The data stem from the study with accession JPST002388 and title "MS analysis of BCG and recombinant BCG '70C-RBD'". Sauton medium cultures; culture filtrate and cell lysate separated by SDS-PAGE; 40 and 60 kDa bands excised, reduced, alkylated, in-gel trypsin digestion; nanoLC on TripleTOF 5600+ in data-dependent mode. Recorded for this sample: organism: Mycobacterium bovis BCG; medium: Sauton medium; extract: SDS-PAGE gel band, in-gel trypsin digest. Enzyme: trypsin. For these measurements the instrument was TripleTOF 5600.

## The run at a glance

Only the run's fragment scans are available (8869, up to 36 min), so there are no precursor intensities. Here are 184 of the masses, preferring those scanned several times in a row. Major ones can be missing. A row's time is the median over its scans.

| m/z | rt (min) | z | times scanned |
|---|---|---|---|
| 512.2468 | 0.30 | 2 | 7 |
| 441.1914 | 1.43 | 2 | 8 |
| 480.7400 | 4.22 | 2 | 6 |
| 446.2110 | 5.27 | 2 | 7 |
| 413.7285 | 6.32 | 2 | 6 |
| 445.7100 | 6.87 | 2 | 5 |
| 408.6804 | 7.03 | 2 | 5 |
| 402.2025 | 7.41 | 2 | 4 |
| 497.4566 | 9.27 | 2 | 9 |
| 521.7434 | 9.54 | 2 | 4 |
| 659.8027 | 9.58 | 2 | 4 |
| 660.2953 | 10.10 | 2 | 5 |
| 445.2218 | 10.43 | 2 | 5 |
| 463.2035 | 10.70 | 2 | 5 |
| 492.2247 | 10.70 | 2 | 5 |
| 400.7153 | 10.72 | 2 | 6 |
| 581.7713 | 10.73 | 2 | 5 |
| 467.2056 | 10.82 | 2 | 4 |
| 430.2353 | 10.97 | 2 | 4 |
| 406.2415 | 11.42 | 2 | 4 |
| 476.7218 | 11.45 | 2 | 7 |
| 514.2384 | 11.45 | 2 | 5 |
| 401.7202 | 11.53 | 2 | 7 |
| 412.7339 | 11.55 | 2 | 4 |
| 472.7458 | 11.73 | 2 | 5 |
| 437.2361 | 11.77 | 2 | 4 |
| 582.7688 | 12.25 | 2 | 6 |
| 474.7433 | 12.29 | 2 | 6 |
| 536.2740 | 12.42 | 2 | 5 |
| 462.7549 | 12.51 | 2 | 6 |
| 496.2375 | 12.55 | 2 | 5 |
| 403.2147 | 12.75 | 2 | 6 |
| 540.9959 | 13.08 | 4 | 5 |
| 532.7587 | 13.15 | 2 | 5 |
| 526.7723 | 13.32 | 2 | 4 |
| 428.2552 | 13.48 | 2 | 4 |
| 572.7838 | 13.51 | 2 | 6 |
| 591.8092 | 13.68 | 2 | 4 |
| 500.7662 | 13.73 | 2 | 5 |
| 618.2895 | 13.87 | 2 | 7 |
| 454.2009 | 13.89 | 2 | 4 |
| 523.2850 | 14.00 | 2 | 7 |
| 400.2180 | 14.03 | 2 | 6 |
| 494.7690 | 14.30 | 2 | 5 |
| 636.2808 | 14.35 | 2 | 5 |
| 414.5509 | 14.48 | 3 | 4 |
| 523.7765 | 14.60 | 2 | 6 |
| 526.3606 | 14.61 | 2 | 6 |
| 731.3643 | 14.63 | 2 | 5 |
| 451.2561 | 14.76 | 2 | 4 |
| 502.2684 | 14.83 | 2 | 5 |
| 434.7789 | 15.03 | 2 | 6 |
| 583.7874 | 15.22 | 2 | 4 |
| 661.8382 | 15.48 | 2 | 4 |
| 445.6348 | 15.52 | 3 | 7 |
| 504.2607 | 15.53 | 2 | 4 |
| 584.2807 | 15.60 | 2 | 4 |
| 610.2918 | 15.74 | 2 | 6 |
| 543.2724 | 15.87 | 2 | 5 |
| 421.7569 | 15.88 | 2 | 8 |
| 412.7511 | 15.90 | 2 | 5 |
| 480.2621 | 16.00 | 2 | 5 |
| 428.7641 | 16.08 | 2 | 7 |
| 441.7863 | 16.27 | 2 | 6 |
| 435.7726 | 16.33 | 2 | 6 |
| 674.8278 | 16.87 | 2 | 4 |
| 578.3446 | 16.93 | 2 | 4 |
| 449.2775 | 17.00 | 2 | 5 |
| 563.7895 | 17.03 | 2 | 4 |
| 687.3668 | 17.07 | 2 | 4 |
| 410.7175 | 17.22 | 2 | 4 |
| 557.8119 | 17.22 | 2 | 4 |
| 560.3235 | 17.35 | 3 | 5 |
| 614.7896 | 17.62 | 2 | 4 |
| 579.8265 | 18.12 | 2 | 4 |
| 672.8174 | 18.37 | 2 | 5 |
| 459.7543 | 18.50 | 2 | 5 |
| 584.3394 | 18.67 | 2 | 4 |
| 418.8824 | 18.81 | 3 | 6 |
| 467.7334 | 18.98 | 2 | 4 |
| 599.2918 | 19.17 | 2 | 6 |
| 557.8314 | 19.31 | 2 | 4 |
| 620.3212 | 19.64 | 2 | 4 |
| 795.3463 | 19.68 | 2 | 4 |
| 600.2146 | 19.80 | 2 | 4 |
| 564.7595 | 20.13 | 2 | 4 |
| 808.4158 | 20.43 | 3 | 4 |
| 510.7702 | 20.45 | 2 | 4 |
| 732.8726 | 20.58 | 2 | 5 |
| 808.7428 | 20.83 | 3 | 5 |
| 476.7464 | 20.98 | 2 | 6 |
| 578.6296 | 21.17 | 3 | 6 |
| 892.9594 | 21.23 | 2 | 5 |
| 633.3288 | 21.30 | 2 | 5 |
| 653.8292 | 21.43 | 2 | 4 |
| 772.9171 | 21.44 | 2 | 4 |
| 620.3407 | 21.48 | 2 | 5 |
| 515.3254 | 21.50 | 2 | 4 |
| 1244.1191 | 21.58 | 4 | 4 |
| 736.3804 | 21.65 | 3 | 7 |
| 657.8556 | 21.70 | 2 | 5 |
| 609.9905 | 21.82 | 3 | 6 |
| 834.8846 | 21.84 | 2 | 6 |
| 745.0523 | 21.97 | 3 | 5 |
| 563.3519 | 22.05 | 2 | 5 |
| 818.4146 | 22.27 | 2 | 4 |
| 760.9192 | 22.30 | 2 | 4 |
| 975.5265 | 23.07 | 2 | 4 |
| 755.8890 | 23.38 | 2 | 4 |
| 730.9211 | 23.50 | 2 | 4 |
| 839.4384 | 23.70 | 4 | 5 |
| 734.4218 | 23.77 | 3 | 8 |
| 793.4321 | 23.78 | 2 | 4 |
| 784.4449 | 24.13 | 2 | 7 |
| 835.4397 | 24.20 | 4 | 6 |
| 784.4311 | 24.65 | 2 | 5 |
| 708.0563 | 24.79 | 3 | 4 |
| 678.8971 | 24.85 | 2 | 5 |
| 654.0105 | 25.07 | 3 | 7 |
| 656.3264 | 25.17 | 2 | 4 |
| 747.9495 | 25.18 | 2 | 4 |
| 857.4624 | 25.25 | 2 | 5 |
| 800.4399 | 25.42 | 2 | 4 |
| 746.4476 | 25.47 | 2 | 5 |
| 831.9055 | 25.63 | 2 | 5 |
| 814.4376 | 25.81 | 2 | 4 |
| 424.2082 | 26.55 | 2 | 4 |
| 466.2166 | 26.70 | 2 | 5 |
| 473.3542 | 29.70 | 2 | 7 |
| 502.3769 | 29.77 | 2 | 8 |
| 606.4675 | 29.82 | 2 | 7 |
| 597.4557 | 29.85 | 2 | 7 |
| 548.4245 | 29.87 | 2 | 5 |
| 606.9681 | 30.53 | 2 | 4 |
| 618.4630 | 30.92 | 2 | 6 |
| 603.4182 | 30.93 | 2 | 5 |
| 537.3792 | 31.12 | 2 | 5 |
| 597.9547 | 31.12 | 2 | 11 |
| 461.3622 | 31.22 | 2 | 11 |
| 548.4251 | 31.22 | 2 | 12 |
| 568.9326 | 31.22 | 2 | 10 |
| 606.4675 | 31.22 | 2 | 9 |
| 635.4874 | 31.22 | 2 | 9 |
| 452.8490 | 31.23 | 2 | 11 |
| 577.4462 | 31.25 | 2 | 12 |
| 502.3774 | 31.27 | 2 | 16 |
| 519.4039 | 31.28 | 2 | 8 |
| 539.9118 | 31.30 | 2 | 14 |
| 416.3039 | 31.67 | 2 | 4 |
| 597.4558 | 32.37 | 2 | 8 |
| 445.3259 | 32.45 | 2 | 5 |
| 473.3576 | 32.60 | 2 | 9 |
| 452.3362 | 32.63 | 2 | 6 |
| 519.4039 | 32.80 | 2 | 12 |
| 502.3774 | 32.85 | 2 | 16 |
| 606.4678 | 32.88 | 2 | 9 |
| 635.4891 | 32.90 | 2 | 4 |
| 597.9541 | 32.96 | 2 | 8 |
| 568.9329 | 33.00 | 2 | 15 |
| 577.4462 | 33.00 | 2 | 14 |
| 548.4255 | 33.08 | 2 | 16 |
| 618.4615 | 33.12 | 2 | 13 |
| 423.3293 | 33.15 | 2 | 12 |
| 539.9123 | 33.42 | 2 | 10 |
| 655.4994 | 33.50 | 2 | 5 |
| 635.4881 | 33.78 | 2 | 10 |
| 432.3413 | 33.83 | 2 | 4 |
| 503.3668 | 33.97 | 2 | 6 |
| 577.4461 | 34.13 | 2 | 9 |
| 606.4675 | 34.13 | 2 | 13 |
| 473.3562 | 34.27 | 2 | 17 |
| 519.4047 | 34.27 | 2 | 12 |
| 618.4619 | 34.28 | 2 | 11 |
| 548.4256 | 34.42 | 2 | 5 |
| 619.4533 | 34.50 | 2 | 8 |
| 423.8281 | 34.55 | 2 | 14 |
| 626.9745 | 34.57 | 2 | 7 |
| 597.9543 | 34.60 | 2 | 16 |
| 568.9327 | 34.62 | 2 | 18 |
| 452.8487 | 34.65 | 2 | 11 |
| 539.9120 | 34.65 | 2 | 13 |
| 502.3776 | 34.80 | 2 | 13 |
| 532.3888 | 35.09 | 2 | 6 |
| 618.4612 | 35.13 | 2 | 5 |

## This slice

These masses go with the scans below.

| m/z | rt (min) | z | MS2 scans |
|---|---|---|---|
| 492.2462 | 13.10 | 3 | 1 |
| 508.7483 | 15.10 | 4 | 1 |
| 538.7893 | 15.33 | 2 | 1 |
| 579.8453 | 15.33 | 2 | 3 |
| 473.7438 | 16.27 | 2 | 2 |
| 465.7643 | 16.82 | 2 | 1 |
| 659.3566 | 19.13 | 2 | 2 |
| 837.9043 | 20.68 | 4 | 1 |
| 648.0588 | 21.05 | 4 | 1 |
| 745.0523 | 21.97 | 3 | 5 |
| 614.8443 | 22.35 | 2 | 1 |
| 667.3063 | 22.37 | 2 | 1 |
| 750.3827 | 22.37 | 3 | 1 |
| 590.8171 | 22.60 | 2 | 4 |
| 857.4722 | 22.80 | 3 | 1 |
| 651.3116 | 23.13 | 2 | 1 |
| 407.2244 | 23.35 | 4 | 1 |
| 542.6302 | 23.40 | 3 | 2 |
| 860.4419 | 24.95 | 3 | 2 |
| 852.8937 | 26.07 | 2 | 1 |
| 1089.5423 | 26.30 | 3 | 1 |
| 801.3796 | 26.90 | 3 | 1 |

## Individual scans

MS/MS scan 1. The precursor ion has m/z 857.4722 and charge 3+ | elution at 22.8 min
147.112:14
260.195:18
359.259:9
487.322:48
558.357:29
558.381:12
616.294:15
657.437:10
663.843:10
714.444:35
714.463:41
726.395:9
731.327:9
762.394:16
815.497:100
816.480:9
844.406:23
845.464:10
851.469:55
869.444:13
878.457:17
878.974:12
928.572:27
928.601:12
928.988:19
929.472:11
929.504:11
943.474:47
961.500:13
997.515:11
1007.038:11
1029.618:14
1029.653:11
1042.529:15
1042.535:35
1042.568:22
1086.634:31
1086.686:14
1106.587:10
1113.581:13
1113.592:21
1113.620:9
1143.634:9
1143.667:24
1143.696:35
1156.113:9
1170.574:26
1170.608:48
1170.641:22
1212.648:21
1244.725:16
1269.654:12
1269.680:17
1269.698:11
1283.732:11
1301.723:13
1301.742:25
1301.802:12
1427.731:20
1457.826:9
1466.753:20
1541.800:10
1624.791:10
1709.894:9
Possible identities:
- DTDGKVDIVVAGVGTGGTITGVAQVIK [near certain, 99%]
Ions assigned: 147.112 = y1, 260.195 = y2, 359.259 = y3, 487.322 = y4, 558.357 = y5, 657.437 = y6, 714.444 = y7, 815.497 = y8, 928.572 = y9, 1029.618 = y10, 1086.634 = y11, 1143.667 = y12, 1244.725 = y13, 1301.742 = y14, 1457.826 = y16, 616.294 = b6, 731.327 = b7, 844.406 = b8, 943.474 = b9, 1042.535 = b10, 1113.581 = b11, 1170.608 = b12, 1269.680 = b13, 663.843 = b14²⁺, 1427.731 = b15, 1541.800 = b17, 878.457 = b19²⁺, 928.988 = b20²⁺, 1007.038 = b22²⁺, 1106.587 = b24²⁺, 1156.113 = b25²⁺, 1212.648 = b26²⁺, 1283.732 = y14-H2O, 1466.753 = b16-H2O, 762.394 = b17-H2O²⁺, 1624.791 = b18-H2O, 869.444 = b19-H2O²⁺, 851.469 = p-H2O³⁺

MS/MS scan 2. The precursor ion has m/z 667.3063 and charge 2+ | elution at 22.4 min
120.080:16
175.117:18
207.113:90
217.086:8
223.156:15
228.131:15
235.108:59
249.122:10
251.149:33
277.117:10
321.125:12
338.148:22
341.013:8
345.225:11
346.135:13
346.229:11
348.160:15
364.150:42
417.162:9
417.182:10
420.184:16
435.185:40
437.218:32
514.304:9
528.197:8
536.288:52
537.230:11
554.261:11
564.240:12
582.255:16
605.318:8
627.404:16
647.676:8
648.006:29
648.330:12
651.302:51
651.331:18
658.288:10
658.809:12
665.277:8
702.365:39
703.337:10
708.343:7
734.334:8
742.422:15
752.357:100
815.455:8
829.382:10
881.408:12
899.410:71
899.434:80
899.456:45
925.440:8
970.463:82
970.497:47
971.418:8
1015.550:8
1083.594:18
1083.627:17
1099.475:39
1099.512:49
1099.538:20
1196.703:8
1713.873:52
Possible identities:
- SFEAFTDVVM(diox)R [very likely, 85%]
- another sequence or form [long shot, 15%]
Ions assigned: 175.117 = y1, 338.148 = y2, 437.218 = y3, 536.288 = y4, 651.302 = y5, 752.357 = y6, 899.434 = y7, 970.463 = y8, 1099.512 = y9, 235.108 = b2, 364.150 = b3, 435.185 = b4, 582.255 = b5, 321.125 = y2-NH3, 420.184 = y3-NH3, 881.408 = y7-H2O, 346.135 = b3-H2O, 417.182 = b4-H2O, 564.240 = b5-H2O, 207.113 = a2, 554.261 = a5, 249.122 = internal-FT, 277.117 = internal-FE, 120.080 = Imm-F

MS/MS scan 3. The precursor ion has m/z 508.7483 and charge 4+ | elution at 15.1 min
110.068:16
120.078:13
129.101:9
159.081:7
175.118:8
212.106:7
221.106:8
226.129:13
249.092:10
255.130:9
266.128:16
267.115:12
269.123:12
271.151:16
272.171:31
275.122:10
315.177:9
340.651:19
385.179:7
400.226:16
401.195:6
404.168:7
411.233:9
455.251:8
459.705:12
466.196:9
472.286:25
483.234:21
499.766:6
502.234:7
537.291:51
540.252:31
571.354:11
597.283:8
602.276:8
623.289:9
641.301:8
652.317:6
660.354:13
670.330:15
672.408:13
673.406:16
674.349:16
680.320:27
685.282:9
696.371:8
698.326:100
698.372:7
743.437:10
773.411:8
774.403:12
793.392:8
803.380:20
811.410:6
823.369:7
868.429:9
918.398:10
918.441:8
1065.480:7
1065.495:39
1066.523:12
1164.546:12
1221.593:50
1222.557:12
Possible identities:
- RNPDGTGLGVFDEHHQPR [near certain, 99%]
Ions assigned: 175.118 = y1, 272.171 = y2, 400.226 = y3, 537.291 = y4, 674.349 = y5, 803.380 = y6, 459.705 = y7²⁺, 1065.480 = y8, 1164.546 = y9, 1221.593 = y10, 271.151 = b2, 483.234 = b4, 540.252 = b5, 641.301 = b6, 698.326 = b7, 811.410 = b8, 868.429 = b9, 602.276 = y10-H2O²⁺, 466.196 = b4-NH3, 623.289 = b6-H2O, 680.320 = b7-H2O, 793.392 = b8-H2O, 670.330 = a7, 404.168 = internal-EHH, 110.068 = Imm-H, 120.078 = Imm-F
Likely interfering peptide: SANATVPSLR, 2+, precursor 508.28. Ions: 472.286 = y4, 571.354 = y5, 672.408 = y6, 743.437 = y7

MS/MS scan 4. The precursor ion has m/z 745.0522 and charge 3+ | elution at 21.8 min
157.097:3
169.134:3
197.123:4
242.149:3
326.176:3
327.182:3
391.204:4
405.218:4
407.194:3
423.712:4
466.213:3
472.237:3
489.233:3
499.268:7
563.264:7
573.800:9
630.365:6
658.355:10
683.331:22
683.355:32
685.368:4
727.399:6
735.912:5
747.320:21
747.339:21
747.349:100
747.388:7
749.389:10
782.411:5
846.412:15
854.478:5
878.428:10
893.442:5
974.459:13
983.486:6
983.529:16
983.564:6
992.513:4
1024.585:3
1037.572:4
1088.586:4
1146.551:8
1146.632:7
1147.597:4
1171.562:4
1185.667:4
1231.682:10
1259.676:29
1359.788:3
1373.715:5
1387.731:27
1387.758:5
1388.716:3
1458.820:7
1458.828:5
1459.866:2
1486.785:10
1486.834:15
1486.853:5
Possible identities:
- FSRPGLPVEYLQVPSPSM(ox)GR [near certain, 99%]
Ions assigned: 466.213 = y4, 563.264 = y5, 747.349 = y7, 846.412 = y8, 423.712 = y8²⁺, 974.459 = y9, 391.204 = b3, 658.355 = b6, 854.478 = b8, 983.529 = b9, 573.800 = b10²⁺, 1259.676 = b11, 1387.731 = b12, 1486.785 = b13, 782.411 = y8-CH4SO, 685.368 = b12-H2O²⁺, 992.513 = b18-H2O²⁺, 1231.682 = a11, 242.149 = internal-LQ, 489.233 = internal-PVEY

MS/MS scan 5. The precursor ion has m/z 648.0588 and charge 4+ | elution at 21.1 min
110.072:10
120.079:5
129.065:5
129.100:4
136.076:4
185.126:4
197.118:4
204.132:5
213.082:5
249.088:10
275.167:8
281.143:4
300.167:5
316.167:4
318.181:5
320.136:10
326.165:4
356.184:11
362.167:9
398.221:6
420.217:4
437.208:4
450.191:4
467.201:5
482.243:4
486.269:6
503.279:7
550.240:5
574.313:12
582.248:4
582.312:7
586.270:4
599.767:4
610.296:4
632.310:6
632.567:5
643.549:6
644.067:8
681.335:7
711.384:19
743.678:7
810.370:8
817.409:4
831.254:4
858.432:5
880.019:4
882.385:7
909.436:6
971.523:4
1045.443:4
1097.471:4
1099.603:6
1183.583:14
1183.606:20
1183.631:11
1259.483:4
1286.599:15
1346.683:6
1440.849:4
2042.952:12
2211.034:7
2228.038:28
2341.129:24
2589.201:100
Possible identities:
- M(ox)TIWGNHSATQYPDLFHAEVAGK [near certain, 99%]
Ions assigned: 204.132 = y2, 275.167 = y3, 503.279 = y5, 574.313 = y6, 711.384 = y7, 356.184 = y7²⁺, 858.432 = y8, 971.523 = y9, 486.269 = y9²⁺, 1183.606 = y11, 1346.683 = y12, 681.335 = y19³⁺, 2228.038 = y20, 2341.129 = y21, 249.088 = b2, 362.167 = b3, 129.100 = y1-H2O, 2211.034 = y20-NH3, 1097.471 = b10-H2O, 643.549 = p-H2O⁴⁺, 2589.201 = p, 437.208 = internal-HAEV, 610.296 = internal-PDLFH, 110.072 = Imm-H, 120.079 = Imm-F, 136.076 = Imm-Y

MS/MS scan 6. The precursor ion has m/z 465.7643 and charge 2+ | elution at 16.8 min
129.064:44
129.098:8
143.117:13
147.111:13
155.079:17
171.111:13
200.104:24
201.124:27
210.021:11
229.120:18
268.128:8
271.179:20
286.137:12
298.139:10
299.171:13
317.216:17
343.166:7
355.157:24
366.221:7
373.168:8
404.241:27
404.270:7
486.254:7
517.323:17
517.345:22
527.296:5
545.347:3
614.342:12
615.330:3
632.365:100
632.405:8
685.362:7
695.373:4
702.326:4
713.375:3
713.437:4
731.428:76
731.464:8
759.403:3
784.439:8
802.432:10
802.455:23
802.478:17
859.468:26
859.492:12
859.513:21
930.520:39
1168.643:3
Possible identities:
- AGAVDLSGIK [near certain, 99%]
Ions assigned: 147.111 = y1, 317.216 = y3, 632.365 = y6, 731.428 = y7, 366.221 = y7²⁺, 802.478 = y8, 859.492 = y9, 129.064 = b2, 200.104 = b3, 299.171 = b4, 614.342 = y6-H2O, 615.330 = y6-NH3, 271.179 = a4, 930.520 = p, 143.117 = internal-AV-CO, 171.111 = internal-AV, 201.124 = internal-LS, 229.120 = internal-DL

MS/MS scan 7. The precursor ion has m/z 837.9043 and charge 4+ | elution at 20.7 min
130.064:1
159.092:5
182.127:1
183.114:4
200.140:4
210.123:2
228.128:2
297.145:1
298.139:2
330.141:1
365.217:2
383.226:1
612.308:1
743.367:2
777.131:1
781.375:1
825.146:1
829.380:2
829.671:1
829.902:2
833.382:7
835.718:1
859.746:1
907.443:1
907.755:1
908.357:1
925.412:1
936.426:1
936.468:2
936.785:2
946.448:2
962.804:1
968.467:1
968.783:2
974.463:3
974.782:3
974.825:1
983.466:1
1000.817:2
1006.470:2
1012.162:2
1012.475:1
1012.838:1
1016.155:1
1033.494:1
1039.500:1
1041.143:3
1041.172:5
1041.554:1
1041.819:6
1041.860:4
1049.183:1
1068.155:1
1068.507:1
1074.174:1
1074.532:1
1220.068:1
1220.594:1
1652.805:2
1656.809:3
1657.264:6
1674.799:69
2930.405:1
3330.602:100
Possible identities: no reliable match

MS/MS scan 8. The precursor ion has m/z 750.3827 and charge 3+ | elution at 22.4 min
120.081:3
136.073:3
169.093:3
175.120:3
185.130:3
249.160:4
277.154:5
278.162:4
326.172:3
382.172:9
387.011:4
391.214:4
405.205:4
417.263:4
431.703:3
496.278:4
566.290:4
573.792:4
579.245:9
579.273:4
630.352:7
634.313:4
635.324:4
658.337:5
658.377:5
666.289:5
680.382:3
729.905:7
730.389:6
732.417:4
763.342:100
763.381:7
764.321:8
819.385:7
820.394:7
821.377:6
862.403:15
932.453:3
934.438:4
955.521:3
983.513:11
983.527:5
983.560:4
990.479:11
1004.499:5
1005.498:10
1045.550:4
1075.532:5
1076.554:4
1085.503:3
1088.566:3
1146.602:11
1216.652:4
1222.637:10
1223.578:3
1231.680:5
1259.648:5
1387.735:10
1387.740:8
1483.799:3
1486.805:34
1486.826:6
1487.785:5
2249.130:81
Against scan 4, the neutral mass is about 15.99 Da heavier. Recurring here: scan 4's b3, b9, b10²⁺, b12 and b13. Shifted by that mass, divided by the ion's charge: scan 4's y5 to 579.245, y7 to 763.342, y8 to 862.403, y8²⁺ to 431.703.
Possible identities:
- FSRPGLPVEYLQVPSPSM(diox)GR [very likely, 85%]
- another sequence or form [long shot, 15%]
Ions assigned: 175.120 = y1, 579.245 = y5, 666.289 = y6, 763.342 = y7, 382.172 = y7²⁺, 862.403 = y8, 431.703 = y8²⁺, 990.479 = y9, 391.214 = b3, 658.377 = b6, 983.527 = b9, 1146.602 = b10, 573.792 = b10²⁺, 630.352 = b11²⁺, 1387.735 = b12, 1486.805 = b13, 2249.130 = p, 249.160 = internal-YL-CO, 277.154 = internal-YL, 326.172 = internal-PVE, 120.081 = Imm-F, 136.073 = Imm-Y

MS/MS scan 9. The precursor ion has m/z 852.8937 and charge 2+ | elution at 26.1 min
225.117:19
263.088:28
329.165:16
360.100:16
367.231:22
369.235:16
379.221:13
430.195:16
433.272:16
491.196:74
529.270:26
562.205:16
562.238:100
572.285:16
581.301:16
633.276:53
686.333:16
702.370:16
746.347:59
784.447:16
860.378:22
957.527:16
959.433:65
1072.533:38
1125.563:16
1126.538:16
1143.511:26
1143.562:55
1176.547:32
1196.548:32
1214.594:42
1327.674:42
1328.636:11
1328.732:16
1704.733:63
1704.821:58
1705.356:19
Possible identities:
- TNVDVSDEVLAALDDE [near certain, 99%]
Ions assigned: 263.088 = y2, 491.196 = y4, 562.238 = y5, 633.276 = y6, 746.347 = y7, 1176.547 = y11, 430.195 = b4, 529.270 = b5, 860.378 = b8, 959.433 = b9, 1072.533 = b10, 1143.562 = b11, 1214.594 = b12, 1327.674 = b13, 360.100 = y3-H2O, 1125.563 = b11-H2O, 1126.538 = b11-NH3

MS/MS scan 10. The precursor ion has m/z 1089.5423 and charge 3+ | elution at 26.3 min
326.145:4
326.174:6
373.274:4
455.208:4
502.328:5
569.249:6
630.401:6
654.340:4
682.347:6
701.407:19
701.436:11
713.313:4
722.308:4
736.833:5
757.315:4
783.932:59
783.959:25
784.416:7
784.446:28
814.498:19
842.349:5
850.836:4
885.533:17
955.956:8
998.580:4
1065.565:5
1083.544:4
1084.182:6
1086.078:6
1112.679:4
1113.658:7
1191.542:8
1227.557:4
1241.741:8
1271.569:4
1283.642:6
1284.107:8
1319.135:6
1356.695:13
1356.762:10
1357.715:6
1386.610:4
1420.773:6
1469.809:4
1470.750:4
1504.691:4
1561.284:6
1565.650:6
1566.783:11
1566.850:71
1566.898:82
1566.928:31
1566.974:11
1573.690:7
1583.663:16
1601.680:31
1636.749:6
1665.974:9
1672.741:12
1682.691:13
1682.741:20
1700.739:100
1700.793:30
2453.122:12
Possible identities:
- GGNPLFQSHM(ox)WDGSAVPIDENLAIAQELLK [near certain, 98%]
Ions assigned: 373.274 = y3, 502.328 = y4, 701.407 = y6, 814.498 = y7, 885.533 = y8, 1112.679 = y10, 1356.762 = y12, 1469.809 = y13, 1566.850 = y14, 783.932 = y14²⁺, 1665.974 = y15, 326.145 = b4, 1271.569 = b11, 1386.610 = b12, 722.308 = b13²⁺, 1601.680 = b15, 1700.739 = b16, 955.956 = b18²⁺, 1191.542 = b22²⁺, 2453.122 = b23, 1319.135 = b25²⁺, 713.313 = b13-H2O²⁺, 757.315 = b14-NH3²⁺, 1583.663 = b15-H2O, 1636.749 = b16-CH4SO, 1682.741 = b16-H2O, 842.349 = b16-NH3²⁺, 1573.690 = a15, 1672.741 = a16, 1083.544 = p-H2O³⁺

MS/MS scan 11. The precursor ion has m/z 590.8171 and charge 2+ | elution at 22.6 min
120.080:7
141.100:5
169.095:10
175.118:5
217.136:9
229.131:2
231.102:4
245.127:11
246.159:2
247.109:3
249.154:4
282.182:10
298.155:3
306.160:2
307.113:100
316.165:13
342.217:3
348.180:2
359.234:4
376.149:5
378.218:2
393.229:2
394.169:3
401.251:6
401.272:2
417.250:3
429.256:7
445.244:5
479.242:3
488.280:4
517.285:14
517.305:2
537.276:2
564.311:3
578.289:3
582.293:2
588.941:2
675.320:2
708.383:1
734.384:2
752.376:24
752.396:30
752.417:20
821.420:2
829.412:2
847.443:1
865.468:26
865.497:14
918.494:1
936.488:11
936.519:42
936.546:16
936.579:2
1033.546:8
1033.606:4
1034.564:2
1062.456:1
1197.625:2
Possible identities:
- FPALYTELAR [very likely, 90%]
Ions assigned: 175.118 = y1, 246.159 = y2, 359.234 = y3, 488.280 = y4, 752.396 = y6, 865.468 = y7, 936.519 = y8, 517.285 = y9²⁺, 245.127 = b2, 316.165 = b3, 429.256 = b4, 229.131 = y2-NH3, 342.217 = y3-NH3, 734.384 = y6-H2O, 918.494 = y8-H2O, 298.155 = b3-H2O, 217.136 = a2, 401.251 = a4, 282.182 = internal-PAL, 445.244 = internal-PALY, 120.080 = Imm-F

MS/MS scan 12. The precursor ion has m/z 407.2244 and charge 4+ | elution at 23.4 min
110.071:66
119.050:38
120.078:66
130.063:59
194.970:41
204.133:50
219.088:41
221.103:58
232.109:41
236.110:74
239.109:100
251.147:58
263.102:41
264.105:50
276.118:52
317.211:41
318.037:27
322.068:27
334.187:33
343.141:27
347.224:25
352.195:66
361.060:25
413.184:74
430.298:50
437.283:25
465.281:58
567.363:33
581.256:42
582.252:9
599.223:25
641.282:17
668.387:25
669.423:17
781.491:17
Possible identities:
- SSHTWFVLTHLLGK [very likely, 90%]
Ions assigned: 204.133 = y2, 430.298 = y4, 567.363 = y5, 781.491 = y7, 413.184 = b4, 581.256 = b5-H2O, 334.187 = internal-LTH-H2O, 352.195 = internal-LTH, 465.281 = internal-LTHL, 110.071 = Imm-H, 120.078 = Imm-F

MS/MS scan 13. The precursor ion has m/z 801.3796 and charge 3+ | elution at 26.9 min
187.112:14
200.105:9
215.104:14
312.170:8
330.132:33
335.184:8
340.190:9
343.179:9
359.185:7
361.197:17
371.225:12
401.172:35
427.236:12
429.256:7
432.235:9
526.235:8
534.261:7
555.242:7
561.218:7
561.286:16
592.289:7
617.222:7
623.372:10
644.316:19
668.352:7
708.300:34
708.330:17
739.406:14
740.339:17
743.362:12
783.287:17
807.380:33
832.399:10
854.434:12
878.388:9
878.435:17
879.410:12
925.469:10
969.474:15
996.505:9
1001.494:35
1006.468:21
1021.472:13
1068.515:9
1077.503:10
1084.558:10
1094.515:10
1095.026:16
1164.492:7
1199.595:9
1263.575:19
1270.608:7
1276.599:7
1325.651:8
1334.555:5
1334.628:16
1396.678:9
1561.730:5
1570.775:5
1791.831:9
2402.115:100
Possible identities:
- DVDAPLETQVADAAQAVM(ox)EAWR [near certain, 99%]
Ions assigned: 361.197 = y2, 432.235 = y3, 561.286 = y4, 708.300 = y5, 807.380 = y6, 878.435 = y7, 1006.468 = y8, 1077.503 = y9, 1263.575 = y11, 1334.628 = y12, 1561.730 = y14, 1791.831 = y16, 1001.494 = y18²⁺, 1094.515 = y20²⁺, 215.104 = b2, 330.132 = b3, 401.172 = b4, 740.339 = b7, 1068.515 = b10, 1396.678 = b14, 644.316 = y5-CH4SO, 1084.558 = y10-CH4SO, 1270.608 = y12-CH4SO, 708.330 = y13-H2O²⁺, 2402.115 = p, 200.105 = internal-AQ, 1095.026 = y20²⁺ iso1

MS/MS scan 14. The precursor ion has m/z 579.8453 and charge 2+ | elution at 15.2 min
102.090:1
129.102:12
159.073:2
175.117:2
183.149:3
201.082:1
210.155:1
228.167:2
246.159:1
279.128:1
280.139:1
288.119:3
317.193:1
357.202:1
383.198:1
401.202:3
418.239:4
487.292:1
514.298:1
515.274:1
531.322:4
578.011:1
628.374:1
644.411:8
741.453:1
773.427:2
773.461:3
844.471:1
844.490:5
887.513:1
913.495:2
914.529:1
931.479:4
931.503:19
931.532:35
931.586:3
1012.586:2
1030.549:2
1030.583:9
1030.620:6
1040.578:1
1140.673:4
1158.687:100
Possible identities:
- KVSAELITAAR [near certain, 99%]
Ions assigned: 175.117 = y1, 246.159 = y2, 317.193 = y3, 418.239 = y4, 531.322 = y5, 644.411 = y6, 773.461 = y7, 844.490 = y8, 931.532 = y9, 1030.583 = y10, 228.167 = b2, 515.274 = b5, 628.374 = b6, 741.453 = b7, 514.298 = y5-NH3, 913.495 = y9-H2O, 1012.586 = y10-H2O, 487.292 = a5, 1158.687 = p, 288.119 = internal-SAE, 401.202 = internal-SAEL

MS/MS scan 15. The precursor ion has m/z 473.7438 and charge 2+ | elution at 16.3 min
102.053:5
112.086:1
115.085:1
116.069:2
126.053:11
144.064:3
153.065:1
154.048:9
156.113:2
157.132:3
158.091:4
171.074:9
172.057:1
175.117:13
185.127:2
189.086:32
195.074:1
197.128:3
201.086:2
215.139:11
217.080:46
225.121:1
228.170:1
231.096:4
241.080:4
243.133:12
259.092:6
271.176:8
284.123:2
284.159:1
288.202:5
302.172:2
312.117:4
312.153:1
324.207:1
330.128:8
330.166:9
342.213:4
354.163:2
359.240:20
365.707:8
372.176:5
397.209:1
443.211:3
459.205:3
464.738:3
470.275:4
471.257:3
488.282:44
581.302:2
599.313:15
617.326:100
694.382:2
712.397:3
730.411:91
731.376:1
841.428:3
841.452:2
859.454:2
Possible identities:
- SEIEEALR [near certain, 99%]
Ions assigned: 175.117 = y1, 288.202 = y2, 359.240 = y3, 488.282 = y4, 617.326 = y5, 730.411 = y6, 365.707 = y6²⁺, 859.454 = y7, 217.080 = b2, 330.166 = b3, 459.205 = b4, 158.091 = y1-NH3, 271.176 = y2-NH3, 342.213 = y3-NH3, 470.275 = y4-H2O, 471.257 = y4-NH3, 599.313 = y5-H2O, 712.397 = y6-H2O, 841.452 = y7-H2O, 312.153 = b3-H2O, 189.086 = a2, 302.172 = a3, 464.738 = p-H2O²⁺, 157.132 = internal-AL-CO, 185.127 = internal-AL, 201.086 = internal-EA, 215.139 = internal-EI-CO, 225.121 = internal-EI-H2O, 231.096 = internal-EE-CO, 241.080 = internal-EE-H2O, 243.133 = internal-EI, 259.092 = internal-EE, 312.117 = internal-EEA-H2O, 330.128 = internal-EEA, 354.163 = internal-EIE-H2O, 372.176 = internal-EIE, 443.211 = internal-IEEA, 102.053 = Imm-E, 112.086 = Imm-R-NH3

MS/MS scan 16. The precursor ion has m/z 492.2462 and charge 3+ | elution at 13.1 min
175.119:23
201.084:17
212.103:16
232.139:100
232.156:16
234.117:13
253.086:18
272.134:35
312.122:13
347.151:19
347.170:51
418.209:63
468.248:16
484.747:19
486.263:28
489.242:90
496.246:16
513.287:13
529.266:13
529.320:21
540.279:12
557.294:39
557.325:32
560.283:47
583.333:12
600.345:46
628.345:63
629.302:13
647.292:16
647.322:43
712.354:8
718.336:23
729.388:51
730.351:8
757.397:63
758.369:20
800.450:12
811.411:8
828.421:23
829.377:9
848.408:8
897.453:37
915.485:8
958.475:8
Possible identities:
- RDLTAAEASAAAN(deam)GR [near certain, 99%]
Ions assigned: 175.119 = y1, 232.139 = y2, 347.170 = y3, 418.209 = y4, 489.242 = y5, 560.283 = y6, 647.322 = y7, 718.336 = y8, 272.134 = b2, 486.263 = b4, 557.294 = b5, 628.345 = b6, 757.397 = b7, 828.421 = b8, 529.266 = b11²⁺, 629.302 = y7-H2O, 829.377 = y9-H2O, 468.248 = b4-H2O, 540.279 = b5-NH3, 897.453 = b9-H2O, 484.747 = b10-H2O²⁺, 600.345 = a6, 729.388 = a7

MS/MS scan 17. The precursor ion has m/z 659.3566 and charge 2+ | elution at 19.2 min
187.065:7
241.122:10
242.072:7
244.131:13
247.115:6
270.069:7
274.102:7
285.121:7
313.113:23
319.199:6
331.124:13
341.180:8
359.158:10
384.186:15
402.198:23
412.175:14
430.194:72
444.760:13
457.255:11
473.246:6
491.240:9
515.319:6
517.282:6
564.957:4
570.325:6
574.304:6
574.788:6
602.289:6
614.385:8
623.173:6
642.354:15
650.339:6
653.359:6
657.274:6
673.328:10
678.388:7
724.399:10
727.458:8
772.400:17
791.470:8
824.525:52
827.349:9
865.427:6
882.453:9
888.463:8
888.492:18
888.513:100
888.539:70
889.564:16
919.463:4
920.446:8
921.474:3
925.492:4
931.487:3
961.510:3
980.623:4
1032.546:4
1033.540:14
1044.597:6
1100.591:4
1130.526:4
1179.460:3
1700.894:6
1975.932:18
Possible identities:
- ADSGVPIVM(ox)LTAK [near certain, 99%]
Ions assigned: 319.199 = y3, 678.388 = y6, 791.470 = y7, 888.513 = y8, 444.760 = y8²⁺, 1044.597 = y10, 274.102 = b3, 331.124 = b4, 430.194 = b5, 515.319 = y5-CH4SO, 614.385 = y6-CH4SO, 824.525 = y8-CH4SO, 313.113 = b4-H2O, 412.175 = b5-H2O, 402.198 = a5, 244.131 = internal-SGV, 341.180 = internal-SGVP

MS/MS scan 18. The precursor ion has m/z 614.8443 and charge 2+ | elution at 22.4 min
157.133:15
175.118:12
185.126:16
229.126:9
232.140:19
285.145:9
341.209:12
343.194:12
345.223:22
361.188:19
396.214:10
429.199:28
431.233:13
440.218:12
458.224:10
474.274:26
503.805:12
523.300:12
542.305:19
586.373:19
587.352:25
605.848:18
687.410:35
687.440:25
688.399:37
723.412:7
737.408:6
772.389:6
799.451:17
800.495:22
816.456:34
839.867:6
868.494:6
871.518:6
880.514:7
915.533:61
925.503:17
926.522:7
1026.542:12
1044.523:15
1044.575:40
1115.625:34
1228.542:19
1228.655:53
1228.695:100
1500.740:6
Possible identities:
- ALEVQTLLADR [near certain, 99%]
Ions assigned: 175.118 = y1, 361.188 = y3, 474.274 = y4, 587.352 = y5, 688.399 = y6, 816.456 = y7, 915.533 = y8, 1044.575 = y9, 185.126 = b2, 1026.542 = y9-H2O, 737.408 = b7-H2O, 157.133 = a2, 605.848 = p-H2O²⁺, 1228.695 = p, 458.224 = internal-EVQT

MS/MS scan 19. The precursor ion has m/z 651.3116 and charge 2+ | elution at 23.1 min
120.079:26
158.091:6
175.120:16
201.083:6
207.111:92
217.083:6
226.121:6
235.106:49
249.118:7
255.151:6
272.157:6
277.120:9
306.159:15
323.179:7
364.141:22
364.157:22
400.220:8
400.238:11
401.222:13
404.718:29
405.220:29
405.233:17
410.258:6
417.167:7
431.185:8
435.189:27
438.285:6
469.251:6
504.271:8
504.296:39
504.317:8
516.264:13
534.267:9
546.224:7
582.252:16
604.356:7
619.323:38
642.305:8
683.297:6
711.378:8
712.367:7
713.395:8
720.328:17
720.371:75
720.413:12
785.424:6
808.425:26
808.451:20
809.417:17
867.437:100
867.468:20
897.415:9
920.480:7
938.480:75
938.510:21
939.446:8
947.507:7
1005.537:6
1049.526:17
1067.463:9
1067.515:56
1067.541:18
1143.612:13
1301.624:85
Against scan 2, the neutral mass is about 31.99 Da lighter. Shared peaks include scan 2's b2, b3, b4, b5 and y1. Moved by the same mass: that scan's y2 to 306.159, y3 to 405.233, y4 to 504.296, y5 to 619.323, y6 to 720.371.
Possible identities:
- SFEAFTDVVMR [near certain, 99%]
Ions assigned: 175.120 = y1, 306.159 = y2, 405.233 = y3, 504.296 = y4, 619.323 = y5, 720.371 = y6, 867.437 = y7, 938.480 = y8, 1067.515 = y9, 534.267 = y9²⁺, 235.106 = b2, 364.157 = b3, 435.189 = b4, 582.252 = b5, 683.297 = b6, 897.415 = b8, 158.091 = y1-NH3, 920.480 = y8-H2O, 1049.526 = y9-H2O, 207.111 = a2, 642.305 = p-H2O²⁺, 1301.624 = p, 217.083 = internal-TD, 277.120 = internal-FE, 120.079 = Imm-F

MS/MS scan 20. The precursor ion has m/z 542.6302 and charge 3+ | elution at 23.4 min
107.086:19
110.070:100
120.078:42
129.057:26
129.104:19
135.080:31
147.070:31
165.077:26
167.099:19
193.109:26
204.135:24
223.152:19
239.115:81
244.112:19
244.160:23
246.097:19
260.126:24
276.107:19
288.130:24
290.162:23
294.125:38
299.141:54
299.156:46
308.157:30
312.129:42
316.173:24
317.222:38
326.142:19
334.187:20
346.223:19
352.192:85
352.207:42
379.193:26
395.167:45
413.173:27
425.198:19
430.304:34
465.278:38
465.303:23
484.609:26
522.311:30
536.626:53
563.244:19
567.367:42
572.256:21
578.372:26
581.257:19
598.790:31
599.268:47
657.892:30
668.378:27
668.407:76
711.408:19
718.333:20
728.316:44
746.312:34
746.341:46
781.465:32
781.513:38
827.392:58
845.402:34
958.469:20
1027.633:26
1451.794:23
The same neutral mass as scan 12, at another charge and at about the same time. Recurring here: scan 12's b4, y2, y4 and y5.
Possible identities:
- SSHTWFVLTHLLGK [near certain, 99%]
Ions assigned: 204.135 = y2, 317.222 = y3, 430.304 = y4, 567.367 = y5, 668.407 = y6, 1027.633 = y9, 657.892 = y11²⁺, 1451.794 = y12, 484.609 = y12³⁺, 312.129 = b3, 413.173 = b4, 599.268 = b5, 746.312 = b6, 845.402 = b7, 958.469 = b8, 598.790 = b10²⁺, 129.104 = y1-H2O, 294.125 = b3-H2O, 395.167 = b4-H2O, 581.257 = b5-H2O, 728.316 = b6-H2O, 827.392 = b7-H2O, 718.333 = a6, 536.626 = p-H2O³⁺, 239.115 = internal-HT, 425.198 = internal-HTW, 110.070 = Imm-H, 120.078 = Imm-F

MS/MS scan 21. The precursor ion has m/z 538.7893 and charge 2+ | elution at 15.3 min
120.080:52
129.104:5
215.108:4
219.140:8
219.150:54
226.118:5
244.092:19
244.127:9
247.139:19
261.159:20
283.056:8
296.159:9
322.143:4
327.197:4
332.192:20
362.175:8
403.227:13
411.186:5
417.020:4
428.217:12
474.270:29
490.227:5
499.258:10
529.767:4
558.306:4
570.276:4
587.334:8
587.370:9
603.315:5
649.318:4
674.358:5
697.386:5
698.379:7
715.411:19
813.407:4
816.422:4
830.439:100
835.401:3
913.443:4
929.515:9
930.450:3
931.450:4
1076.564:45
Possible identities:
- FVDQIAAANK [near certain, 99%]
Ions assigned: 261.159 = y2, 332.192 = y3, 403.227 = y4, 474.270 = y5, 715.411 = y7, 830.439 = y8, 929.515 = y9, 247.139 = b2, 362.175 = b3, 490.227 = b4, 603.315 = b5, 674.358 = b6, 816.422 = b8, 930.450 = b9, 129.104 = y1-H2O, 244.127 = y2-NH3, 698.379 = y7-NH3, 813.407 = y8-NH3, 913.443 = b9-NH3, 219.150 = a2, 244.092 = internal-DQ, 428.217 = internal-DQIA, 120.080 = Imm-F

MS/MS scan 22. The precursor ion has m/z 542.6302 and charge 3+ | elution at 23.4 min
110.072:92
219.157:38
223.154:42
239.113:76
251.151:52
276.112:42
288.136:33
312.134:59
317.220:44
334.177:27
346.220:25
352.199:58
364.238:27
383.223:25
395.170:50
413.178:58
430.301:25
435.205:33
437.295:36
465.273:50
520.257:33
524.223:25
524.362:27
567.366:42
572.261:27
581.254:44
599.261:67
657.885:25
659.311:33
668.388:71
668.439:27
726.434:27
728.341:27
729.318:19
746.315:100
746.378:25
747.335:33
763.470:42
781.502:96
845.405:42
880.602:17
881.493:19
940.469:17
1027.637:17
Same precursor as scan 20 and at about the same time. Recurring here: scan 20's b5, b6, b7, y3, y4, y5, y9 and y11²⁺.
Possible identities:
- SSHTWFVLTHLLGK [near certain, 99%]
Ions assigned: 317.220 = y3, 430.301 = y4, 567.366 = y5, 781.502 = y7, 1027.637 = y9, 657.885 = y11²⁺, 312.134 = b3, 413.178 = b4, 599.261 = b5, 746.315 = b6, 845.405 = b7, 763.470 = y7-H2O, 395.170 = b4-H2O, 581.254 = b5-H2O, 940.469 = b8-H2O, 223.154 = internal-HL-CO, 239.113 = internal-HT, 251.151 = internal-HL, 288.136 = internal-TW, 352.199 = internal-LTH, 364.238 = internal-HLL, 435.205 = internal-TWF, 572.261 = internal-HTWF, 110.072 = Imm-H

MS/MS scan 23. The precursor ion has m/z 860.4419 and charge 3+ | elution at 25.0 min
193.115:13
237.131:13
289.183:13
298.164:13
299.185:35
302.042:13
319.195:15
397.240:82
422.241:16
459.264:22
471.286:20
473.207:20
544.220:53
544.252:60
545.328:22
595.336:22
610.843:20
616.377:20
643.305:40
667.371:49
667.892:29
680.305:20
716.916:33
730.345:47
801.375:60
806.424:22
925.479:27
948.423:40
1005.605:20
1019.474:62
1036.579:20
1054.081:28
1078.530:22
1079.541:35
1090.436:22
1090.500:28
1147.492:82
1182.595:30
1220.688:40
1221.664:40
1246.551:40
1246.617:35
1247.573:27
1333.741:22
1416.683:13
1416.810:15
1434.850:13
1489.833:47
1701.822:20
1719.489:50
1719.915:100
Possible identities:
- TPVVPAALQNTAGIVGAAM(ox)ASVADTTH [very likely, 90%]
Ions assigned: 473.207 = y4, 643.305 = y6, 730.345 = y7, 801.375 = y8, 948.423 = y9, 1090.500 = y11, 1147.492 = y12, 1246.551 = y13, 1416.683 = y15, 397.240 = b4, 1333.741 = b14, 1489.833 = b16, 1182.595 = y25-NH3²⁺

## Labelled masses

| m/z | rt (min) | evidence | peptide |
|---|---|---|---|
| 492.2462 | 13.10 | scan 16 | RDLTAAEASAAAN(deam)GR |
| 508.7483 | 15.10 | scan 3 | RNPDGTGLGVFDEHHQPR |
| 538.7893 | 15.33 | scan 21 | FVDQIAAANK |
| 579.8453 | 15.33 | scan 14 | KVSAELITAAR |
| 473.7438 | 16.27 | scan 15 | SEIEEALR |
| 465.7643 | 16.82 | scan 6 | AGAVDLSGIK |
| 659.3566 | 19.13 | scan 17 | ADSGVPIVM(ox)LTAK |
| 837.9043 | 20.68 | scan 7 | not assigned |
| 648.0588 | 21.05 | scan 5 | M(ox)TIWGNHSATQYPDLFHAEVAGK |
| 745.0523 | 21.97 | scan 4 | FSRPGLPVEYLQVPSPSM(ox)GR |
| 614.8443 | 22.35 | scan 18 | ALEVQTLLADR |
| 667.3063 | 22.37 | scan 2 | SFEAFTDVVM(diox)R |
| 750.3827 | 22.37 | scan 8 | FSRPGLPVEYLQVPSPSM(diox)GR |
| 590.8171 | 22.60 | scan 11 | FPALYTELAR |
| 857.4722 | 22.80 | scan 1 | DTDGKVDIVVAGVGTGGTITGVAQVIK |
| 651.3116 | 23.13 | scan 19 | SFEAFTDVVMR |
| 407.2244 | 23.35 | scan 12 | SSHTWFVLTHLLGK |
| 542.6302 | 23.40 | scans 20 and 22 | SSHTWFVLTHLLGK |
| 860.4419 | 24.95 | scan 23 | TPVVPAALQNTAGIVGAAM(ox)ASVADTTH |
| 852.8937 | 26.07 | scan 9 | TNVDVSDEVLAALDDE |
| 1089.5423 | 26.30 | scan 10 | GGNPLFQSHM(ox)WDGSAVPIDENLAIAQELLK |
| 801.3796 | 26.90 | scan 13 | DVDAPLETQVADAAQAVM(ox)EAWR |